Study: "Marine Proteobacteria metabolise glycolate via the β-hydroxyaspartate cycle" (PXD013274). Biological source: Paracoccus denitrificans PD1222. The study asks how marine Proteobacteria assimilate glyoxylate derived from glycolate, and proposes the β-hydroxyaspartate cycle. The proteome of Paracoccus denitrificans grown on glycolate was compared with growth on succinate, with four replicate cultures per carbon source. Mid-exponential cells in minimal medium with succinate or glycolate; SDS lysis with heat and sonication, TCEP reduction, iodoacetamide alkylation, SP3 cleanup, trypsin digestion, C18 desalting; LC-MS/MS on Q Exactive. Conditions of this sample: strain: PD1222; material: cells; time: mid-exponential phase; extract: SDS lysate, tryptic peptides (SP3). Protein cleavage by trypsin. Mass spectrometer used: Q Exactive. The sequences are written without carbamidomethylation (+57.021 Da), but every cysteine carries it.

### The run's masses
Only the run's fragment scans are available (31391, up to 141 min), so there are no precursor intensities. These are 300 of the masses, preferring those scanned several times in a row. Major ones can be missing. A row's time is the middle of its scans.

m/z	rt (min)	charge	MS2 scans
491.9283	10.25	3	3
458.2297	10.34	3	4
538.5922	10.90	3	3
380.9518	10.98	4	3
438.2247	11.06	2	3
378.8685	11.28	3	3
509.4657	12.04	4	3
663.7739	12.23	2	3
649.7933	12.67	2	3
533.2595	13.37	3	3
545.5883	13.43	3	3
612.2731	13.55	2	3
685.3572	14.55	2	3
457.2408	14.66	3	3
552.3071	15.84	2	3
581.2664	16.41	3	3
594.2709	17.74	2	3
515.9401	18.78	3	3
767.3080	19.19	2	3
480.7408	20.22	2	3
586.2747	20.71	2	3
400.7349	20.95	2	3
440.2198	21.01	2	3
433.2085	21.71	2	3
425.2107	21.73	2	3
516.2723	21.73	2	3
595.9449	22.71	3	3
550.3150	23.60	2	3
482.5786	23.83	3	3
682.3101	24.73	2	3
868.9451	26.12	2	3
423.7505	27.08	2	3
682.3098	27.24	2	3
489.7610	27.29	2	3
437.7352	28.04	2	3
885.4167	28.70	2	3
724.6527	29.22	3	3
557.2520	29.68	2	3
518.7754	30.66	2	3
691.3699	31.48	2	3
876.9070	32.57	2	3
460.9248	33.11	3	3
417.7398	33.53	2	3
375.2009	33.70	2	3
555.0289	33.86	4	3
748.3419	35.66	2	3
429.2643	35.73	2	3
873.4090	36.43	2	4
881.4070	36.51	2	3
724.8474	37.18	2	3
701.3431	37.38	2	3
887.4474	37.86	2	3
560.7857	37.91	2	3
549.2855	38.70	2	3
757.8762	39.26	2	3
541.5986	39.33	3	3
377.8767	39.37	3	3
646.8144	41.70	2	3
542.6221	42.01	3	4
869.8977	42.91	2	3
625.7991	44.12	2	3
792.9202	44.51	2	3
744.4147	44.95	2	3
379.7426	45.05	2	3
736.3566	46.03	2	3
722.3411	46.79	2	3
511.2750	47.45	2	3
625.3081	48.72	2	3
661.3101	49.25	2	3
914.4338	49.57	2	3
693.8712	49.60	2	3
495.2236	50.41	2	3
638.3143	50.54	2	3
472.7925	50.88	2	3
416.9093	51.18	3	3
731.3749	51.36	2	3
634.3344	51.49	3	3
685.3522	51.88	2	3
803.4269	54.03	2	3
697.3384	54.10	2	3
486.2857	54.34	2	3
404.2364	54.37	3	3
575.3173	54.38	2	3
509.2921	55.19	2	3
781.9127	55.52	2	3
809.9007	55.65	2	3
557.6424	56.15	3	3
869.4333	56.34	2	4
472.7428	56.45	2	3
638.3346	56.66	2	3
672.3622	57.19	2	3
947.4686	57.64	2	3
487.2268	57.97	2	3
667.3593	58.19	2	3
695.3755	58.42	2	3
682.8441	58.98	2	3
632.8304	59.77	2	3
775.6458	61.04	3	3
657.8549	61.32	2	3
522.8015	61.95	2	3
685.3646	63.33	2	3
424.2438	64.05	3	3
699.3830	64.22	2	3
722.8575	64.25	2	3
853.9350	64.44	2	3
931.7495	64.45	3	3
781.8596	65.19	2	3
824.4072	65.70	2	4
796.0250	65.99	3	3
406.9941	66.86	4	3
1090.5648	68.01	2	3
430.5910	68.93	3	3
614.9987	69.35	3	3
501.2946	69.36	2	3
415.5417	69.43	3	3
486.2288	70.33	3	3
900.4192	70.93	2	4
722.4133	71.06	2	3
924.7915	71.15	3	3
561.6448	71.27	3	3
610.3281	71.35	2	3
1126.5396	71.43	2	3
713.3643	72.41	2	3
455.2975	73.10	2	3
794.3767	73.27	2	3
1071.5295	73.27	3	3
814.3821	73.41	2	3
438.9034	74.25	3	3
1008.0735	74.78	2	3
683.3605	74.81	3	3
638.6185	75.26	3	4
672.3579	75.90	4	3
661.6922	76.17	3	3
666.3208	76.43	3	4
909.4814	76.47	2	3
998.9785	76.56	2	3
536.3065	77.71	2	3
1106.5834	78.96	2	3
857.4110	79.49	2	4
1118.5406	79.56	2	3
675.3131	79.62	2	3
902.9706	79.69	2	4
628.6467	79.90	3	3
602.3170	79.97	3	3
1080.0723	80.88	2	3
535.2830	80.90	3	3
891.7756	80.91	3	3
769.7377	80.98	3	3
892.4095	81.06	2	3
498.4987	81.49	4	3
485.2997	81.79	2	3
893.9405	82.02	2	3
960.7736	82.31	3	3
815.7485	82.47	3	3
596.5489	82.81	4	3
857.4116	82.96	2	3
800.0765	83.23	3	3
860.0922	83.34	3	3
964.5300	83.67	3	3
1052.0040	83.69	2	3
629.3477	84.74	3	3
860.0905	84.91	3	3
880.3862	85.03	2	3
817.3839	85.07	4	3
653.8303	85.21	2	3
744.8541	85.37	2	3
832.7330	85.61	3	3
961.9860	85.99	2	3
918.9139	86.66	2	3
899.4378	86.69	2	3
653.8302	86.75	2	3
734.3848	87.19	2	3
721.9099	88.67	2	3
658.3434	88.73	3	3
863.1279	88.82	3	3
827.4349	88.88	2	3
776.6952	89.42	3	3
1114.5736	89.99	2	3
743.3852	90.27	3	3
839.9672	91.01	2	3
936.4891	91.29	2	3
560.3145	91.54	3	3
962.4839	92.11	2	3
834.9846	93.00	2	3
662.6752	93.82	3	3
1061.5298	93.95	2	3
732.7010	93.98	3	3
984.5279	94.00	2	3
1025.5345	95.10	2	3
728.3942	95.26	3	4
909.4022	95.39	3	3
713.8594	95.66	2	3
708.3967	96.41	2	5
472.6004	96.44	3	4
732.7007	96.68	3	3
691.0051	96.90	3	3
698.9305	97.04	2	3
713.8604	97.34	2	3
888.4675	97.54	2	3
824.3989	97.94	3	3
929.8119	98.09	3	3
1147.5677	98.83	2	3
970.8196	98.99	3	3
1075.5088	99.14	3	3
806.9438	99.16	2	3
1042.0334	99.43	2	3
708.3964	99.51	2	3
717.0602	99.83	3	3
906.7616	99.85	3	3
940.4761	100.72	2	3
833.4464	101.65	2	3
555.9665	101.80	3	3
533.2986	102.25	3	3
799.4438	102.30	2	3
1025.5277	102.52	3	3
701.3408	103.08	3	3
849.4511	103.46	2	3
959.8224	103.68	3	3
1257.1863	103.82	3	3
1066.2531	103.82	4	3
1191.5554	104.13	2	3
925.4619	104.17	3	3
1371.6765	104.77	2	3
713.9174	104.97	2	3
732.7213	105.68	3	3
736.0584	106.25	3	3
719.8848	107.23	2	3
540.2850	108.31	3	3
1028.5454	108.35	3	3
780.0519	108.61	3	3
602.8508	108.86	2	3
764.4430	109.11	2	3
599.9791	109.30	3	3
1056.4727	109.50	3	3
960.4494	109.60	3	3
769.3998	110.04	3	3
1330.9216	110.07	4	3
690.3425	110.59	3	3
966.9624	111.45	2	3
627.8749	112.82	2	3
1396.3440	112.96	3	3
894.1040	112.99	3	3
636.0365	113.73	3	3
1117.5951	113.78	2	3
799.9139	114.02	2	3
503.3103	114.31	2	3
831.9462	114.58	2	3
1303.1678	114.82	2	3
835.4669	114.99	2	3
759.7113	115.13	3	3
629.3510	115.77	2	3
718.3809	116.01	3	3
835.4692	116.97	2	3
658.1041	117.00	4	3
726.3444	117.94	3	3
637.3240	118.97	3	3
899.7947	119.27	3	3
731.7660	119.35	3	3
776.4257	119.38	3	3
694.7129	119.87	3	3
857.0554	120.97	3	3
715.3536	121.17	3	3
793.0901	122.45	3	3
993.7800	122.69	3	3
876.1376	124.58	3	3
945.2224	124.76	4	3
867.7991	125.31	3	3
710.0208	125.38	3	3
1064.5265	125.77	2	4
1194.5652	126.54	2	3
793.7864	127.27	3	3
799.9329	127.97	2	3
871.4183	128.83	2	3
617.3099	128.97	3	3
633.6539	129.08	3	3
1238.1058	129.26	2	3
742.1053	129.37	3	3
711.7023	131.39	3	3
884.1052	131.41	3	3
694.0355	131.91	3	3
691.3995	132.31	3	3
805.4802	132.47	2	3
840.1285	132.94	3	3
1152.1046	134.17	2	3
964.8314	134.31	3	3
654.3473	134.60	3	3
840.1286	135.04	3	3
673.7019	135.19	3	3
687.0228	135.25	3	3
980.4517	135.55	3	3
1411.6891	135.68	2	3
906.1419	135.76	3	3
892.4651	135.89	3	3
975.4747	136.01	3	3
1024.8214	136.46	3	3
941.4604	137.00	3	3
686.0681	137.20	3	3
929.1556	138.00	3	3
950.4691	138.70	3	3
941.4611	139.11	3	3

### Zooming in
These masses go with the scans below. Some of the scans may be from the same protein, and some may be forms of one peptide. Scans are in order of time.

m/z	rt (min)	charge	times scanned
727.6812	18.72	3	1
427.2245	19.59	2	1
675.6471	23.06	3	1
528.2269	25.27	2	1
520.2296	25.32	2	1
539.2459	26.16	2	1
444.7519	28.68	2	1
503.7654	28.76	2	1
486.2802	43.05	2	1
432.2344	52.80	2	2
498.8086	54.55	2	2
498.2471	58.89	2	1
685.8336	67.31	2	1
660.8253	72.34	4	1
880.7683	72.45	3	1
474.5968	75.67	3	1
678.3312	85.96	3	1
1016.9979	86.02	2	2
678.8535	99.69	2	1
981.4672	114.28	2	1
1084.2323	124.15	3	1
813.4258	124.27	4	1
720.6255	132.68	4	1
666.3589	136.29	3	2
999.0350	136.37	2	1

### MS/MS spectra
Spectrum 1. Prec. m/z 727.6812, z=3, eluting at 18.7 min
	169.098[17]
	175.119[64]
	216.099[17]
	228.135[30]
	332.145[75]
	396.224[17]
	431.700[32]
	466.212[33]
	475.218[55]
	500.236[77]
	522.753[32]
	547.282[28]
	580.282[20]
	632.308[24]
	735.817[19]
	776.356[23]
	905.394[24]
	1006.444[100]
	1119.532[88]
ID: RHGSGHTESILTENDATAER (fairly confident)
Ion assignments:
y1 175.119
b8 2+ 431.700
b9-H2O 2+ 466.212
b9 2+ 475.218
b10-H2O 2+ 522.753
y5 547.282
b6 632.308
y7 776.356
y8 905.394
y9 1006.444
y10 1119.532

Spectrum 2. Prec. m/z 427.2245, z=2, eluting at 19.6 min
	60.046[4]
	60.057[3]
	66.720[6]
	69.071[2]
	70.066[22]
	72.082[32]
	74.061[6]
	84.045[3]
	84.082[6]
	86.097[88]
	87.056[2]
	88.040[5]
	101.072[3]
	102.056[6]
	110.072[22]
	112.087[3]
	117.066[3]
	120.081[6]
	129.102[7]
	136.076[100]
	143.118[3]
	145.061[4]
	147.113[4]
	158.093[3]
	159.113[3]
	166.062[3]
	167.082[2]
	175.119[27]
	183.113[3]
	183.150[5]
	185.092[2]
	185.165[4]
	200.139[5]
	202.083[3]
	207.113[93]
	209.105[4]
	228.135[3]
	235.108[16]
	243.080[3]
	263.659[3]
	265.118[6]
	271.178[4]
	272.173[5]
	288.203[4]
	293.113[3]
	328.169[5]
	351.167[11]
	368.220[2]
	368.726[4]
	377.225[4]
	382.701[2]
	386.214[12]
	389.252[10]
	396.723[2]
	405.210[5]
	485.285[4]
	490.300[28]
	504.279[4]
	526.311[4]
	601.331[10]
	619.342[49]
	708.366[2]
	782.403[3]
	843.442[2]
ID: AYETTLR (confident)
Ion assignments:
imm(T) 74.061
imm(E-H2O) 84.045
imm(L/I) 86.097
imm(E) 102.056
imm(R-NH3) 112.087
imm(Y) 136.076
y1-NH3 158.093
y1 175.119
a2 207.113
b2 235.108
internal YE-CO 265.118
y2-NH3 271.178
y2 288.203
internal YE 293.113
y6-H2O 2+ 382.701
y3 389.252
y4 490.300
y5-H2O 601.331
y5 619.342
y6 782.403

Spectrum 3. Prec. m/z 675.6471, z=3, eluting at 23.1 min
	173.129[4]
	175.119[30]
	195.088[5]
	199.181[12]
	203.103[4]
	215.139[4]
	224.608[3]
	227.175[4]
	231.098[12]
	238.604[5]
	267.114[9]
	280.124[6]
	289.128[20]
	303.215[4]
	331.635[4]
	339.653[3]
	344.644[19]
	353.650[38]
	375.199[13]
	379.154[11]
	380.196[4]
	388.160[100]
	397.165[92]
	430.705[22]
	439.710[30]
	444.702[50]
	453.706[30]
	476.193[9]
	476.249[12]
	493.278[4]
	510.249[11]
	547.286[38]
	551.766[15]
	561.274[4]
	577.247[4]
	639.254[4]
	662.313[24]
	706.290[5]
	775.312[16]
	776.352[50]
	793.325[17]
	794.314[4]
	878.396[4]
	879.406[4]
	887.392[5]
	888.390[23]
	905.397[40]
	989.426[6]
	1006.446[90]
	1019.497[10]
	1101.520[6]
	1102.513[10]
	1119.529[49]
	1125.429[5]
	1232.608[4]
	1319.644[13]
Against scan 1, this peptide measures about 156.10 Da lighter. Shared peaks include that scan's y1, y5, y7, y8, y9 and y10. Shifted by that mass, divided by the ion's charge: that scan's b8 2+ to 353.650 (b7 2+ here), b9 2+ to 397.165 (b8 2+ here).
ID: HGSGHTESILTENDATAER (confident)
Ion assignments:
y1 175.119
b2 195.088
internal IL-CO 199.181
internal TE-CO 203.103
internal LT 215.139
internal IL 227.175
internal TE 231.098
b5 2+ 238.604
b6-H2O 2+ 280.124
b6 2+ 289.128
b7-H2O 2+ 344.644
b7 2+ 353.650
y3 375.199
b8-H2O 2+ 388.160
b8 2+ 397.165
b9-H2O 2+ 444.702
b9 2+ 453.706
y4 476.249
b10 2+ 510.249
y5 547.286
b11-H2O 2+ 551.766
b6 577.247
y6 662.313
b7 706.290
b8-H2O 775.312
y7 776.352
b8 793.325
y8-H2O 887.392
b9-H2O 888.390
y8 905.397
y9-NH3 989.426
y9 1006.446
b10 1019.497
y10-H2O 1101.520
y10 1119.529
y11 1232.608
y12 1319.644

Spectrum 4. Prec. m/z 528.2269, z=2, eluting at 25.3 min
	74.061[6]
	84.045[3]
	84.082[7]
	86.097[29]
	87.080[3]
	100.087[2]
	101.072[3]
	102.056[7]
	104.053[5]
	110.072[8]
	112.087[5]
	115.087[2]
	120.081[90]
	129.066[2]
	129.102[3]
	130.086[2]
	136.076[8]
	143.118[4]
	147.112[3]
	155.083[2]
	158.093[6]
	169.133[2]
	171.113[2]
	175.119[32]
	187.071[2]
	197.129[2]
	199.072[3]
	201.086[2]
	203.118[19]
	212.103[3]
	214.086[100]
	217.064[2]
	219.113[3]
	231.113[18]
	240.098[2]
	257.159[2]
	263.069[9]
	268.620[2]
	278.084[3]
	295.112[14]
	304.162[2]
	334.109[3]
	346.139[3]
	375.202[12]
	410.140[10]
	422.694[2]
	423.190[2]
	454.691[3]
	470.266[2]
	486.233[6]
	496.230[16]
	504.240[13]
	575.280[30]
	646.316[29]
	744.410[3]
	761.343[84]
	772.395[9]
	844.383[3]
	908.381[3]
ID: FM[+15.9949]DAAEAER (confident)
Ion assignments:
imm(E-H2O) 84.045
imm(E) 102.056
imm(M) 104.053
imm(R-NH3) 112.087
imm(F) 120.081
y1-NH3 158.093
y1 175.119
internal DA 187.071
internal AE 201.086
b2-CH4SO 231.113
internal M[+15.9949]D 263.069
b2 295.112
y2 304.162
internal M[+15.9949]DA 334.109
b3-CH4SO 346.139
y3 375.202
b3 410.140
y8-CH4SO 2+ 422.694
y8 2+ 454.691
y4-H2O 486.233
precursor-CH4SO 2+ 496.230
y4 504.240
y5 575.280
y6 646.316
y7 761.343
y8-CH4SO 844.383
y8 908.381

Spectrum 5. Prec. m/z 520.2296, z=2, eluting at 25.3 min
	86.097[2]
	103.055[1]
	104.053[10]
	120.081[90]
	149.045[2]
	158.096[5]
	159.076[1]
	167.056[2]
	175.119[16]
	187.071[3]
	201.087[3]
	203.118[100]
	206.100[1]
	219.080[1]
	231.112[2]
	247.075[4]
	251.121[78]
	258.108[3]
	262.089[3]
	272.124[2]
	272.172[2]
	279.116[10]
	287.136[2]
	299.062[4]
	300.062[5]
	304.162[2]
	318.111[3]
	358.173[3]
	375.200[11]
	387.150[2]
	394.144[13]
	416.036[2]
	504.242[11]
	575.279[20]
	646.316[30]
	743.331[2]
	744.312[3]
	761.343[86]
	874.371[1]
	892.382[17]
Relative to scan 4, the neutral mass is about 15.99 Da lighter. Shared peaks include scan 4's y1, y2, y3, y4, y5, y6 and y7. Moved by the same mass: that scan's b2 to 279.116, b3 to 394.144, y8 to 892.382.
ID: FMDAAEAER (confident)
Ion assignments:
imm(M) 104.053
imm(F) 120.081
internal DA-CO 159.076
y1 175.119
internal DA 187.071
internal AE 201.087
internal MD-CO 219.080
internal MD 247.075
a2 251.121
internal DAA 258.108
internal AAE 272.124
b2 279.116
y2-NH3 287.136
y2 304.162
internal MDA 318.111
y3-NH3 358.173
y3 375.200
internal DAAE 387.150
b3 394.144
y4 504.242
y5 575.279
y6 646.316
y7-H2O 743.331
y7-NH3 744.312
y7 761.343
y8-H2O 874.371
y8 892.382

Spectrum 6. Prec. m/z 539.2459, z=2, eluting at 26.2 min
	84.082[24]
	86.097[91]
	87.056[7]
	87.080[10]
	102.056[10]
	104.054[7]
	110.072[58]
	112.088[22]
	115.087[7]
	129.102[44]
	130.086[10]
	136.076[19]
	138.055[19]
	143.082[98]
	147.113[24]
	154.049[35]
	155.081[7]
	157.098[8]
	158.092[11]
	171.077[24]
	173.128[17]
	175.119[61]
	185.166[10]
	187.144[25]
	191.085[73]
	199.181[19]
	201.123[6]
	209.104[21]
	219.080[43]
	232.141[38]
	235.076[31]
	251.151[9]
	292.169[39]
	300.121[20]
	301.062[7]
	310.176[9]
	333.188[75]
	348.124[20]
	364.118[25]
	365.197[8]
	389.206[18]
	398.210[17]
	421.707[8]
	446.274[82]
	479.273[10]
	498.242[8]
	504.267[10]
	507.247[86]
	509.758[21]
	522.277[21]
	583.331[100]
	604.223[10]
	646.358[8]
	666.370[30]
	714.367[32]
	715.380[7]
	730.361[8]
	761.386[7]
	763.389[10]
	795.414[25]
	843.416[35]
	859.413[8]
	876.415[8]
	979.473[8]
ID: SM[+15.9949]EMHLTGR (confident)
Ion assignments:
imm(L/I) 86.097
imm(E) 102.056
imm(M) 104.054
imm(H) 110.072
imm(R-NH3) 112.088
y1-NH3 158.092
b2-CH4SO 171.077
y1 175.119
y2 232.141
b2 235.076
internal HL 251.151
y5 2+ 292.169
b3-CH4SO 300.121
y3 333.188
b3 364.118
y4 446.274
precursor-CH4SO 2+ 507.247
y5 583.331
y6 714.367
y7 843.416

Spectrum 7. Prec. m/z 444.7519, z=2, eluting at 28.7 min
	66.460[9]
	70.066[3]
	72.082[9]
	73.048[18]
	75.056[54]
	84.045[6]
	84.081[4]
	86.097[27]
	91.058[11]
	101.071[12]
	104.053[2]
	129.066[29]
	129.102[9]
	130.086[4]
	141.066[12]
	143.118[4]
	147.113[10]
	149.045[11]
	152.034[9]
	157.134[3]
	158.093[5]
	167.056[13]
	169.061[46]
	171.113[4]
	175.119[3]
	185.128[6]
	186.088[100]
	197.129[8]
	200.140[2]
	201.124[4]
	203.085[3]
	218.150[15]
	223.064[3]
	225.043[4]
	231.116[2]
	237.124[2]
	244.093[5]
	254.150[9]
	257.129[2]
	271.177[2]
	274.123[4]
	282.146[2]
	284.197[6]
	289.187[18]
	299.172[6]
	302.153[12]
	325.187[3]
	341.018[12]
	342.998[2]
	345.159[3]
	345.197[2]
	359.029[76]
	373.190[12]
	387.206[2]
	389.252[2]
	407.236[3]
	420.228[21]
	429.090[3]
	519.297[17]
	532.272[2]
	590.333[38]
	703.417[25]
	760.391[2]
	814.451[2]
ID: GQIAVMAAK (confident)
Ion assignments:
imm(V) 72.082
imm(Q-NH3) 84.045
imm(K-NH3) 84.081
imm(L/I) 86.097
imm(Q) 101.071
imm(M) 104.053
y1-H2O 129.102
y1-NH3 130.086
internal AV-CO 143.118
y1 147.113
internal IA-CO 157.134
a2 158.093
b2-NH3 169.061
internal AV 171.113
internal IA 185.128
b2 186.088
y2-H2O 200.140
y2-NH3 201.124
internal MA 203.085
y2 218.150
internal VM 231.116
a3 271.177
internal MAA 274.123
b3-NH3 282.146
internal IAV 284.197
y3 289.187
b3 299.172
internal AVM 302.153
internal AVMA 373.190
y4 420.228
y5 519.297
y6 590.333
y7 703.417
y8-NH3 814.451

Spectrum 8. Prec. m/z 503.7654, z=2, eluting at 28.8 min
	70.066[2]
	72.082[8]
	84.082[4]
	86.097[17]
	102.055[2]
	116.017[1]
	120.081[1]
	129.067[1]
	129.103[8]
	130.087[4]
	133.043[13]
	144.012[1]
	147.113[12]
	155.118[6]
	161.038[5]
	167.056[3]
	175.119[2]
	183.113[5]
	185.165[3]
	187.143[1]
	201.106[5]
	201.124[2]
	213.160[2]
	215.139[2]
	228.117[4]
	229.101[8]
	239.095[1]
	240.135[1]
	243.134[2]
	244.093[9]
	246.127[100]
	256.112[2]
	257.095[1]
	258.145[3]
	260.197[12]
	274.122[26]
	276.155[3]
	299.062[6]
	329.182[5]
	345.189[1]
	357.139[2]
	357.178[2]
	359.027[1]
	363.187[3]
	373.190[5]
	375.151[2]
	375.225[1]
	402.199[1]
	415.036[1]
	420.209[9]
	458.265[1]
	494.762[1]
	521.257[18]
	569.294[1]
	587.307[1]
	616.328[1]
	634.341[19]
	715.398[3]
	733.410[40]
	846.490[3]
ID: CIVLTGSEK (leaning); else CIVITGSEK (doubtful)
Ion assignments, assuming the first:
imm(V) 72.082
imm(K-NH3) 84.082
imm(L/I) 86.097
imm(E) 102.055
y1-H2O 129.103
y1-NH3 130.087
a1 133.043
y1 147.113
internal IV-CO 185.165
internal LT-CO 187.143
internal IV 213.160
internal LT 215.139
a2 246.127
b2-H2O 256.112
y2-H2O 258.145
b2 274.122
y2 276.155
y3 363.187
b3 373.190
internal TGSE 375.151
y4-H2O 402.199
y4 420.209
precursor-H2O 2+ 494.762
y5 521.257
y6-H2O 616.328
y6 634.341
y7-H2O 715.398
y7 733.410
y8 846.490

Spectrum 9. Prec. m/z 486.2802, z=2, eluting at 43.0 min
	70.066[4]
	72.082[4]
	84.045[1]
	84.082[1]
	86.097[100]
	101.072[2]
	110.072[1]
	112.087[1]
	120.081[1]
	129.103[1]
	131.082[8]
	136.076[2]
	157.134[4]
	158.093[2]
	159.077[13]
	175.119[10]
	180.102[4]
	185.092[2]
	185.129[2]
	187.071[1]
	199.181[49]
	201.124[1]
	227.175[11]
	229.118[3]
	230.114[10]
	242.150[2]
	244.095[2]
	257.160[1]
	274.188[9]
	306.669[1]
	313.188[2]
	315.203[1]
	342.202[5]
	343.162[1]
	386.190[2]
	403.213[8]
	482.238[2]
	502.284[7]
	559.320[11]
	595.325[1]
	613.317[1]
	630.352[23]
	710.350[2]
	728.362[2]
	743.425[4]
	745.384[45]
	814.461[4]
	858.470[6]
ID: LLDAGVEVR (confident)
Ion assignments:
imm(V) 72.082
imm(E-H2O) 84.045
imm(L/I) 86.097
imm(R-NH3) 112.087
y1-NH3 158.093
y1 175.119
internal DA 187.071
a2 199.181
internal LD-CO 201.124
b2 227.175
internal LD 229.118
internal DAG 244.095
y2-NH3 257.160
y2 274.188
b3 342.202
internal DAGV 343.162
y5 559.320
y6 630.352
y7-NH3 728.362
y7 745.384
y8 858.470
Likely co-fragmented peptide: SAALQVPMR, charge 2, m/z 486.77; its peaks: b2 159.077, b3 230.114, y3 403.213, y4 502.284, y6 743.425, y7 814.461

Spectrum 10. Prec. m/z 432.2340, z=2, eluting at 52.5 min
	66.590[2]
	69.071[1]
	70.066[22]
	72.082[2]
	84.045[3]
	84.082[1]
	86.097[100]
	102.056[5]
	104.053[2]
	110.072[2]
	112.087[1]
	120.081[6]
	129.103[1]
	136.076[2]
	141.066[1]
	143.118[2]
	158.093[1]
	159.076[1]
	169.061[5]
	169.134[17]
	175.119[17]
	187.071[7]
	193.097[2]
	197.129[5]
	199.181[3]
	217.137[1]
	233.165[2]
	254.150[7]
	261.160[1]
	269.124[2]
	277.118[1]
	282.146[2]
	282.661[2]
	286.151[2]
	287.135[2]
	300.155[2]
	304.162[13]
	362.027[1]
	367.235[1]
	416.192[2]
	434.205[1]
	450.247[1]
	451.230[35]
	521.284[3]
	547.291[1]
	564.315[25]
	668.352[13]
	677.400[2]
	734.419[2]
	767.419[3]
ID: EGILFER (confident)
Ion assignments:
imm(E-H2O) 84.045
imm(L/I) 86.097
a1 102.056
imm(R-NH3) 112.087
imm(F) 120.081
y1-NH3 158.093
a2 159.076
b2-H2O 169.061
y1 175.119
b2 187.071
internal LF-CO 233.165
internal LF 261.160
internal FE 277.118
b3-H2O 282.146
y4 2+ 282.661
y2-H2O 286.151
y2-NH3 287.135
b3 300.155
y2 304.162
y3-NH3 434.205
y3 451.230
y4-NH3 547.291
y4 564.315
y5 677.400
y6 734.419

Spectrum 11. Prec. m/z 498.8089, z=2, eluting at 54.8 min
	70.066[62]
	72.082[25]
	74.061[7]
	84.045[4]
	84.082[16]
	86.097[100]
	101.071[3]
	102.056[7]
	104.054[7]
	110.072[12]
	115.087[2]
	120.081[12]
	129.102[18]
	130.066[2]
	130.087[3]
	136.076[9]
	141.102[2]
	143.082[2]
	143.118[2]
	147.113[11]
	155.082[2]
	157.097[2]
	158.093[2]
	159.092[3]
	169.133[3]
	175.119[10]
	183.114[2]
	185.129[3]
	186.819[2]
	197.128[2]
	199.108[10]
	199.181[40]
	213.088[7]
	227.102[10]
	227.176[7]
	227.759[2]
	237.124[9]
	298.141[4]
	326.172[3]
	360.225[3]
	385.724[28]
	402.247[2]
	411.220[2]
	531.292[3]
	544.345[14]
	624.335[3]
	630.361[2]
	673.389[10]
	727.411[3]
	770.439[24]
ID: LIPEALAAAK (confident)
Ion assignments:
imm(P) 70.066
imm(E-H2O) 84.045
imm(K-NH3) 84.082
imm(L/I) 86.097
imm(E) 102.056
internal AA-CO 115.087
y1-H2O 129.102
y1-NH3 130.087
internal AA 143.082
y1 147.113
internal AL 185.129
internal PE-CO 199.108
a2 199.181
internal PE 227.102
b2 227.176
internal PEA 298.141
y4 360.225
y8 2+ 385.724
y6 544.345
y7 673.389
y8 770.439

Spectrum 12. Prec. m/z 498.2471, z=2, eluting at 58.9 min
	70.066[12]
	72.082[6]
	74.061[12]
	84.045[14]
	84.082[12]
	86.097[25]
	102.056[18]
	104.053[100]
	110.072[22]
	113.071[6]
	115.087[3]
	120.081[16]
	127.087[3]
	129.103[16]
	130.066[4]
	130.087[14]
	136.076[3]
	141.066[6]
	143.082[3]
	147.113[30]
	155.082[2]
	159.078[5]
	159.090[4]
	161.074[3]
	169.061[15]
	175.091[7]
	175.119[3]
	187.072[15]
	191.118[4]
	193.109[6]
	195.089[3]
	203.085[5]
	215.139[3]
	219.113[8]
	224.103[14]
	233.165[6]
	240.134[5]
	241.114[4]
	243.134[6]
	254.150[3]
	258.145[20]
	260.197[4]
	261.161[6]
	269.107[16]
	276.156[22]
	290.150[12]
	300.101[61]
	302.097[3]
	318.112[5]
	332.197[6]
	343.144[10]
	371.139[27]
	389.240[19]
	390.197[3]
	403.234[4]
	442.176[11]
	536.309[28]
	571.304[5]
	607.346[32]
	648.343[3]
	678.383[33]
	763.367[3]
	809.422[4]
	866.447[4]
ID: EGMAAFLEK (confident)
Ion assignments:
imm(E-H2O) 84.045
imm(K-NH3) 84.082
imm(L/I) 86.097
a1 102.056
imm(M) 104.053
internal AA-CO 115.087
imm(F) 120.081
y1-H2O 129.103
y1-NH3 130.087
internal AA 143.082
y1 147.113
a2 159.078
b2-H2O 169.061
internal MA-CO 175.091
b2 187.072
internal AF-CO 191.118
internal MA 203.085
internal LE-CO 215.139
internal AF 219.113
internal FL-CO 233.165
internal LE 243.134
y2-H2O 258.145
internal FL 261.161
y2 276.156
internal AAF 290.150
b3-H2O 300.101
b3 318.112
internal AFL 332.197
b4-H2O 371.139
y3 389.240
internal AAFL 403.234
b5-H2O 442.176
y4 536.309
y5 607.346
y6 678.383
y7 809.422
y8 866.447

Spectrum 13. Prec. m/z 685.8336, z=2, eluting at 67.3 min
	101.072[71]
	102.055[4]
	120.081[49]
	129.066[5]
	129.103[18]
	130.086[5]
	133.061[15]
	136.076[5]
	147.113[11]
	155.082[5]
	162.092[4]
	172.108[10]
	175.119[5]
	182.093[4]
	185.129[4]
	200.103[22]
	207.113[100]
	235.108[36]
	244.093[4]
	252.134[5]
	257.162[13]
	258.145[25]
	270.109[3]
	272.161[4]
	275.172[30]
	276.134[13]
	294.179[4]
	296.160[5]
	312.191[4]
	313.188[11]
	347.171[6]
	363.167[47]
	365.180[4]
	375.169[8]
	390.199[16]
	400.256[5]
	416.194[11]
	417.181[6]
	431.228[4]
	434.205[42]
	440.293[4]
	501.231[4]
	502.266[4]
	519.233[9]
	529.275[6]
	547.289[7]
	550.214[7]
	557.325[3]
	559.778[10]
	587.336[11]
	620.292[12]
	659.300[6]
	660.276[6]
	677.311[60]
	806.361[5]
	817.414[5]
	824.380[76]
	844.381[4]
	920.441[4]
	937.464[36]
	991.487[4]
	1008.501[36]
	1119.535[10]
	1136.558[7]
ID: SFQALFGTEDQK (confident)
Ion assignments:
imm(Q) 101.072
imm(E) 102.055
imm(F) 120.081
y1-H2O 129.103
y1-NH3 130.086
y1 147.113
internal QA-CO 172.108
internal AL 185.129
internal QA 200.103
a2 207.113
b2 235.108
internal DQ 244.093
y2-H2O 257.162
y2-NH3 258.145
y2 275.172
internal FQ 276.134
internal QAL 313.188
internal FQA 347.171
b3 363.167
y3 390.199
b4-H2O 416.194
b4-NH3 417.181
b4 434.205
y4-H2O 501.231
b5-H2O 529.275
b5 547.289
y10-H2O 2+ 559.778
y5 620.292
y6-H2O 659.300
y6 677.311
y7 824.380
y8-NH3 920.441
y8 937.464
y9 1008.501
y10-NH3 1119.535
y10 1136.558

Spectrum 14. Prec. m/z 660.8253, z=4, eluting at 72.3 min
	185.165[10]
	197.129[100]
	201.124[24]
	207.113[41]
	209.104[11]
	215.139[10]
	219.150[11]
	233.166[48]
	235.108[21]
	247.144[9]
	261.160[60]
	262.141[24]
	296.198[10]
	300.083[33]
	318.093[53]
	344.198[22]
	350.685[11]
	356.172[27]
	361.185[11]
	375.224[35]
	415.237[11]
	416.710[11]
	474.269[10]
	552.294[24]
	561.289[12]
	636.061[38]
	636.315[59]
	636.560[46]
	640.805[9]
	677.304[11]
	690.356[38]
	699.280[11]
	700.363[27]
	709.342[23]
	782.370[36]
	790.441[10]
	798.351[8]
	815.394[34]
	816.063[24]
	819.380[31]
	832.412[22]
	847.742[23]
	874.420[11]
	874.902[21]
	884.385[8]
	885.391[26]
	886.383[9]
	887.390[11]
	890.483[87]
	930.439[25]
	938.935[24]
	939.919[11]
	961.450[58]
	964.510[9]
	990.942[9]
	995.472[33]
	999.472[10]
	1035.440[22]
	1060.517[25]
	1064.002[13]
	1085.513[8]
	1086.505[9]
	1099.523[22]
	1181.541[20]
ID: VPVFAHLEGICHVYADRDADLDK (confident)
Ion assignments:
b2 197.129
y2 262.141
b3 296.198
internal PVF 344.198
internal FAH 356.172
y3 375.224
internal PVFA 415.237
y7 2+ 416.710
internal PVFAH 552.294
y5 561.289
y22 4+ 636.061
y22 4+ M+1 636.315
y22 4+ M+2 636.560
y11 2+ 640.805
y12 2+ 709.342
y20 3+ 782.370
y21 3+ 815.394
y7 832.412
y22 3+ 847.742
y15 2+ 874.420
y16 2+ 938.935
y17 2+ 995.472
y18 2+ 1064.002
y19 2+ 1099.523
y10 1181.541

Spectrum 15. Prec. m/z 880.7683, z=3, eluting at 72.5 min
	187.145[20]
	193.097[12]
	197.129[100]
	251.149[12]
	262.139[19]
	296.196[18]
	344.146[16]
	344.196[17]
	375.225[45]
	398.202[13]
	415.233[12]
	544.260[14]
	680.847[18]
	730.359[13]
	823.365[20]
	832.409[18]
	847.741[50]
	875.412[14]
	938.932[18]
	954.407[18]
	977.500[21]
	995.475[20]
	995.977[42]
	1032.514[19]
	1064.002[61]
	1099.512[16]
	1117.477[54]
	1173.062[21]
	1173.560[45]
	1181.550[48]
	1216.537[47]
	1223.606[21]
The same neutral mass as scan 14, in a different charge state and at about the same time. Recurring here: scan 14's y3, y7, y10, y16 2+, y17 2+, y18 2+, y19 2+ and y22 3+.
ID: VPVFAHLEGICHVYADRDADLDK (confident)
Ion assignments:
b2 197.129
internal HL 251.149
y2 262.139
b3 296.196
internal DLD 344.146
internal PVF 344.196
y3 375.225
internal PVFA 415.233
y5-NH3 544.260
b12 2+ 680.847
y7 832.409
y22 3+ 847.741
y16 2+ 938.932
y17 2+ 995.475
y17 2+ M+1 995.977
y18 2+ 1064.002
y19 2+ 1099.512
y20 2+ 1173.062
y20 2+ M+1 1173.560
y10 1181.550
b11 1223.606

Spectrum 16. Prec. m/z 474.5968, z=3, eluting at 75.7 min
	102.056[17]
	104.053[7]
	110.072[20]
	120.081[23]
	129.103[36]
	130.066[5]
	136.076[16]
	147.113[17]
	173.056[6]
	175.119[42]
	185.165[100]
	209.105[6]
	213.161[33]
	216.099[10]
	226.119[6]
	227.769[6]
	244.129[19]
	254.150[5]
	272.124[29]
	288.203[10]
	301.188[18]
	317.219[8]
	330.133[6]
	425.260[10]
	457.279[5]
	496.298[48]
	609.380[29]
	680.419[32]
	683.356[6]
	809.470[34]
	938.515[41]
ID: LVDGVEEAIAHIR (confident)
Ion assignments:
imm(E) 102.056
imm(H) 110.072
internal DG 173.056
y1 175.119
a2 185.165
internal AH 209.105
b2 213.161
internal VDG 272.124
y2 288.203
y3 425.260
y4 496.298
y5 609.380
y6 680.419
y7 809.470
y8 938.515

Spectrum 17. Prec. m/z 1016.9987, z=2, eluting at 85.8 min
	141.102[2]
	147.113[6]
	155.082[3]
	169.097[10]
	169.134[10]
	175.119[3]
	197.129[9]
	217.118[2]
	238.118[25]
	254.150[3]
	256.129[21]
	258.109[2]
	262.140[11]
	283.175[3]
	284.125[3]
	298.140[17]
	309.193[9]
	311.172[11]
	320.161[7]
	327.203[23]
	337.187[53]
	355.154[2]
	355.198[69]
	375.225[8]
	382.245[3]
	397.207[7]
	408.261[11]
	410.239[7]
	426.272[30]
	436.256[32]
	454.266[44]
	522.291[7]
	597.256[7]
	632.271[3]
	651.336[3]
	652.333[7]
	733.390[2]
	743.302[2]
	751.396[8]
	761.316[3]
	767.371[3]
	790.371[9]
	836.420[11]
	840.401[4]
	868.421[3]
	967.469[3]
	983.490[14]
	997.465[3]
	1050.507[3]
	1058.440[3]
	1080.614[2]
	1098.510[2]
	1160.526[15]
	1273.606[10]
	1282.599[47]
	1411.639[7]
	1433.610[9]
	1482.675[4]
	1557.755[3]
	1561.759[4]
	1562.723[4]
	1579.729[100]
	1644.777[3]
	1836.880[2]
ID: VPGTVPAEPSDFGQEFLDK (confident)
Ion assignments:
internal PA-CO 141.102
y1 147.113
internal PG 155.082
internal PA 169.097
a2 169.134
b2 197.129
internal PGT-H2O 238.118
b3 254.150
internal PGT 256.129
internal QE 258.109
y2 262.140
internal PAE 298.140
a4 327.203
b4-H2O 337.187
b4 355.198
y3 375.225
internal VPAE 397.207
a5 426.272
b5-H2O 436.256
b5 454.266
y4 522.291
internal PAEPSD 597.256
internal PSDFGQ 632.271
y5 651.336
b8-H2O 733.390
b8 751.396
y14 2+ 790.371
y7 836.420
y18 2+ 967.469
y8 983.490
b11 1050.507
y9 1098.510
y11 1282.599
y12 1411.639
y13 1482.675
y14 1579.729
y17 1836.880

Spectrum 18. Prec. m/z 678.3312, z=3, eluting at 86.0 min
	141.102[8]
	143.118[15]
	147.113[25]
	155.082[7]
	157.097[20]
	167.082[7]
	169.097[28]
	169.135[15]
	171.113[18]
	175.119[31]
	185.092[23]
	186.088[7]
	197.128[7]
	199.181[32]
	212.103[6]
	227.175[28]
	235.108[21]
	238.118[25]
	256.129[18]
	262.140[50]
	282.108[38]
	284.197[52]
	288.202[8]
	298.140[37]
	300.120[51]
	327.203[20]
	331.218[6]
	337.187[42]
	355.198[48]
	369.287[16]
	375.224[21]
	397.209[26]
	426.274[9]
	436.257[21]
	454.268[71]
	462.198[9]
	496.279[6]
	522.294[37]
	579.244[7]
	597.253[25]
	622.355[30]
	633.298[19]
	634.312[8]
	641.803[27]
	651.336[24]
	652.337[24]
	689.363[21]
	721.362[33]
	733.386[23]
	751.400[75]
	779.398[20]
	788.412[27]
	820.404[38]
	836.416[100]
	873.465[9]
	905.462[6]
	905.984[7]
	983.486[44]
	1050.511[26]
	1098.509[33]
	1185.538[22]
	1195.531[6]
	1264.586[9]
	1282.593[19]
The same neutral mass as scan 17, at another charge and at about the same time. Recurring here: scan 17's y2, y3, y4, y5, y7, y8, y9 and y11.
ID: VPGTVPAEPSDFGQEFLDK (confident)
Ion assignments:
internal PA-CO 141.102
y1 147.113
internal PG 155.082
internal PS-CO 157.097
internal PS-H2O 167.082
internal PA 169.097
a2 169.135
internal PS 185.092
internal GQ 186.088
b2 197.128
internal PGT-H2O 238.118
internal PGT 256.129
y2 262.140
internal PSD-H2O 282.108
internal PAE 298.140
internal PSD 300.120
a4 327.203
b4-H2O 337.187
b4 355.198
y3 375.224
internal VPAE 397.209
a5 426.274
b5-H2O 436.257
b5 454.268
internal FGQE 462.198
y4 522.294
internal PAEPSD 597.253
b7 622.355
y5-NH3 634.312
y11 2+ 641.803
y5 651.336
b8-H2O 733.386
b8 751.400
y6 779.398
y7 836.416
y8 983.486
b11 1050.511
y9 1098.509
y10 1185.538
y11-H2O 1264.586
y11 1282.593

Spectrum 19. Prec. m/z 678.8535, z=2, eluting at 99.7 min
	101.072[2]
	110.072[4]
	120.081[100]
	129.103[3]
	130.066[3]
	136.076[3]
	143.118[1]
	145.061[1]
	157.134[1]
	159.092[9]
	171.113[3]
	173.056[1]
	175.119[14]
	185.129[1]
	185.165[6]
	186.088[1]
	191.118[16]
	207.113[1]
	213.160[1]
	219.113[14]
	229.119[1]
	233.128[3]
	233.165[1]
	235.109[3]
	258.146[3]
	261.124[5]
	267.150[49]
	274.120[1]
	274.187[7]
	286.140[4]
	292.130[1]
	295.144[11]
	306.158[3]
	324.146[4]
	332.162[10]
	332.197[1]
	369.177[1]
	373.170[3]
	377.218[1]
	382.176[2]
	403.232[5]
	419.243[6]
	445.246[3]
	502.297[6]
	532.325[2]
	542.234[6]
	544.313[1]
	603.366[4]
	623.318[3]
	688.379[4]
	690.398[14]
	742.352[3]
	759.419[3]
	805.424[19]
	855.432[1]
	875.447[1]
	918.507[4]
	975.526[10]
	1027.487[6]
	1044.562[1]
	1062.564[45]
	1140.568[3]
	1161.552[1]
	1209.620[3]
ID: FFSGLDSAILMR (confident)
Ion assignments:
imm(F) 120.081
internal GL-CO 143.118
internal SG 145.061
internal AI-CO 157.134
internal GL 171.113
y1 175.119
internal AI 185.129
internal FS-CO 207.113
internal LD 229.119
internal FS 235.109
internal SGL 258.146
a2 267.150
internal FSG-H2O 274.120
internal GLD 286.140
internal FSG 292.130
b2 295.144
y2 306.158
internal SGLD 373.170
b3 382.176
y3 419.243
y4 532.325
y5 603.366
y6 690.398
y7 805.424
y8 918.507
y9 975.526
y10-H2O 1044.562
y10 1062.564
y11 1209.620
Likely co-fragmented peptide: AFLGDITVHWAE, charge 2, m/z 679.84; its peaks: b2 219.113, b3 332.197, y4 542.234, y6 742.352, y7 855.432, y9 1027.487, y10 1140.568

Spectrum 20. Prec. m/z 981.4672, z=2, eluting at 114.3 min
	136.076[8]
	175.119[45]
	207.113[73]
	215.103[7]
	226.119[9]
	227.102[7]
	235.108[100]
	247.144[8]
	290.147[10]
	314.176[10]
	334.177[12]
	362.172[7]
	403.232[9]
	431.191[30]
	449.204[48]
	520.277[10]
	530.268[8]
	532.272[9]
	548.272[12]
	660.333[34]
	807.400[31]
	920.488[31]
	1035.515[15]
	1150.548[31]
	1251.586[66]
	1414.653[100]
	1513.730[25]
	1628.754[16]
ID: SFVDVYTDDLFGAEIDR (fairly confident)
Ion assignments:
imm(Y) 136.076
y1 175.119
a2 207.113
internal VD 215.103
b2 235.108
internal FV 247.144
y2 290.147
b3 334.177
internal FVD 362.172
y3 403.232
b4-H2O 431.191
b4 449.204
a5 520.277
b5-H2O 530.268
y4 532.272
b5 548.272
y6 660.333
y7 807.400
y8 920.488
y9 1035.515
y10 1150.548
y11 1251.586
y12 1414.653
y13 1513.730
y14 1628.754

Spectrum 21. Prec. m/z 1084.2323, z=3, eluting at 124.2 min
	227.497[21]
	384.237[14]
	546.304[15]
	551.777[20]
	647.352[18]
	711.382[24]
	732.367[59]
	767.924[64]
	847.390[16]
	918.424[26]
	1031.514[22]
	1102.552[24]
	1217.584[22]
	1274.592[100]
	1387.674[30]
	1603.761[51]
ID: LNRPEALNALNSQLLSELGDALADADRNEK (fairly confident)
Ion assignments:
b3 384.237
y4 546.304
y10 2+ 551.777
b12 2+ 647.352
b13 2+ 711.382
y6 732.367
b14 2+ 767.924
y7 847.390
y8 918.424
y9 1031.514
y10 1102.552
y11 1217.584
y12 1274.592
y13 1387.674
y15 1603.761

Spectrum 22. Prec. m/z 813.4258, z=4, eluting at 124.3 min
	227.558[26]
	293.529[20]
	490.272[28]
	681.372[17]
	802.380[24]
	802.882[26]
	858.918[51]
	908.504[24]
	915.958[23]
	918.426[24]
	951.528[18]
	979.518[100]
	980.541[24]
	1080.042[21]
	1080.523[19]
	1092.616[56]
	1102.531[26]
ID: LNRPEALNALNSQLLSELGDALADADRNEK (fairly confident)
Ion assignments:
b9 2+ 490.272
b6 681.372
y15 2+ 802.380
y15 2+ M+1 802.882
y16 2+ 858.918
b8 908.504
y8 918.426
b9 979.518
b18-NH3 2+ 980.541
y20 2+ 1080.042
b10 1092.616
y10 1102.531

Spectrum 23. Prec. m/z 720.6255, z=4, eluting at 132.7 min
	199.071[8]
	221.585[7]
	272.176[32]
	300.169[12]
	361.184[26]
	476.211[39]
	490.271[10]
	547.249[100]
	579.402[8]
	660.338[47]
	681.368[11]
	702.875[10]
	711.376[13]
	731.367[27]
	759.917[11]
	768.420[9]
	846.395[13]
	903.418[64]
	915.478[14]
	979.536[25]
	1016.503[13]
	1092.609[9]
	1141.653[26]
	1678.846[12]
Against scan 22, this peptide measures about 371.20 Da lighter. Recurring here: scan 22's b6, b9, b9 2+ and b10.
ID: LNRPEALNALNSQLLSELGDALADADR (fairly confident)
Ion assignments:
y3 361.184
y4 476.211
b9 2+ 490.271
y5 547.249
y6 660.338
b6 681.368
b13-NH3 2+ 702.875
b13 2+ 711.376
y7 731.367
y8 846.395
y9 903.418
b9 979.536
y10 1016.503
b10 1092.609

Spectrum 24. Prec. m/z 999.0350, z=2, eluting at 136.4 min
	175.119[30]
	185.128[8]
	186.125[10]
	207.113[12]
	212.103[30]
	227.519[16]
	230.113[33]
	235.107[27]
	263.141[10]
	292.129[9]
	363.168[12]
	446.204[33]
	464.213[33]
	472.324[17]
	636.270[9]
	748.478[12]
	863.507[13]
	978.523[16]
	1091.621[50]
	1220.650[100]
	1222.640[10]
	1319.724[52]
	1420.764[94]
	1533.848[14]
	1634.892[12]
ID: AYQTLTVEIDDYIALIR (confident)
Ion assignments:
y1 175.119
internal IA 185.128
a2 207.113
internal QT-H2O 212.103
internal QT 230.113
b2 235.107
internal YQ 292.129
b3 363.168
b4-H2O 446.204
b4 464.213
y4 472.324
y6 748.478
y7 863.507
y8 978.523
y9 1091.621
y10 1220.650
y11 1319.724
y12 1420.764
y13 1533.848
y14 1634.892

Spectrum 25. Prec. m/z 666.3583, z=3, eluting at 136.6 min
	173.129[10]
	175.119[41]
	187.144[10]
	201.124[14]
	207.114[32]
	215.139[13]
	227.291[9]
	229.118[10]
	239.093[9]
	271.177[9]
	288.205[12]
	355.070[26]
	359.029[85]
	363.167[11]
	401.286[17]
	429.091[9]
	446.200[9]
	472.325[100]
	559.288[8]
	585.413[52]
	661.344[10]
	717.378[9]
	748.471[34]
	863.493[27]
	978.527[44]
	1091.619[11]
The same neutral mass as scan 24, in a different charge state and at about the same time. Shared peaks include that scan's b3, y1, y4, y6, y7, y8 and y9.
ID: AYQTLTVEIDDYIALIR (confident)
Ion assignments:
internal TV-CO 173.129
y1 175.119
internal TL-CO 187.144
internal TV 201.124
a2 207.114
internal TL 215.139
internal VE 229.118
y2-NH3 271.177
y2 288.205
b3 363.167
y3 401.286
b4-H2O 446.200
y4 472.325
b5-H2O 559.288
y5 585.413
y6 748.471
y7 863.493
y8 978.527
y9 1091.619

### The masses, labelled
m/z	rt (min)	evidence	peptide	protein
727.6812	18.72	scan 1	RHGSGHTESILTENDATAER	proA
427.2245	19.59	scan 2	AYETTLR	enoyl-CoA hydratase (A1BAN3)
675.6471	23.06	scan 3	HGSGHTESILTENDATAER	proA
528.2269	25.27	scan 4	FM[+15.9949]DAAEAER	enoyl-CoA hydratase (A1BAN3)
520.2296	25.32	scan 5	FMDAAEAER	enoyl-CoA hydratase (A1BAN3)
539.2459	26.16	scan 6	SM[+15.9949]EMHLTGR	enoyl-CoA hydratase (A1BAN3)
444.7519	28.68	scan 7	GQIAVMAAK	enoyl-CoA hydratase (A1BAN3)
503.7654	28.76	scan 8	CIVLTGSEK (I or L uncertain)	enoyl-CoA hydratase (A1BAN3)
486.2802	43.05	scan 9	LLDAGVEVR	proA (or a close relative)
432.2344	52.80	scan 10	EGILFER	enoyl-CoA hydratase (A1BAN3)
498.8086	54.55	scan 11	LIPEALAAAK	enoyl-CoA hydratase (A1BAN3)
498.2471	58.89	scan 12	EGMAAFLEK	enoyl-CoA hydratase (A1BAN3)
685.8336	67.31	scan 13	SFQALFGTEDQK	enoyl-CoA hydratase (A1BAN3)
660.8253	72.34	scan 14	VPVFAHLEGICHVYADRDADLDK	proA
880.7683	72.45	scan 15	VPVFAHLEGICHVYADRDADLDK	proA
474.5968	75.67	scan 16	LVDGVEEAIAHIR	proA
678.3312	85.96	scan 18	VPGTVPAEPSDFGQEFLDK	proA
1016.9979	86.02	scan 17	VPGTVPAEPSDFGQEFLDK	proA
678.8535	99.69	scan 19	FFSGLDSAILMR	proA
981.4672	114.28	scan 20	SFVDVYTDDLFGAEIDR	enoyl-CoA hydratase (A1BAN3)
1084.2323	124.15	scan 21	LNRPEALNALNSQLLSELGDALADADRNEK	enoyl-CoA hydratase (A1BAN3)
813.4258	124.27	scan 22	LNRPEALNALNSQLLSELGDALADADRNEK	enoyl-CoA hydratase (A1BAN3)
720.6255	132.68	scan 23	LNRPEALNALNSQLLSELGDALADADR	enoyl-CoA hydratase (A1BAN3)
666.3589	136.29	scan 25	AYQTLTVEIDDYIALIR	enoyl-CoA hydratase (A1BAN3)
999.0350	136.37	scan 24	AYQTLTVEIDDYIALIR	enoyl-CoA hydratase (A1BAN3)

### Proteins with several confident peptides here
- Scans 1, 3, 9, 14, 15, 16, 17, 18 and 19: 7 peptides of Gamma-glutamyl phosphate reductase (proA, A1BAM3). These scans cover residues 226-248, 288-296, 304-322 and 328-372 of its 423 residues. 1 of the peptides could also come from a close relative.
- Scans 2, 4, 5, 6, 7, 8, 10, 11, 12, 13, 20, 21, 22, 23, 24 and 25: 13 peptides of enoyl-CoA hydratase (Pden_4513, A1BAN3). These scans cover residues 2-48, 51-59, 74-90, 156-173, 186-195, 201-209, 215-228 and 230-250 of its 258 residues.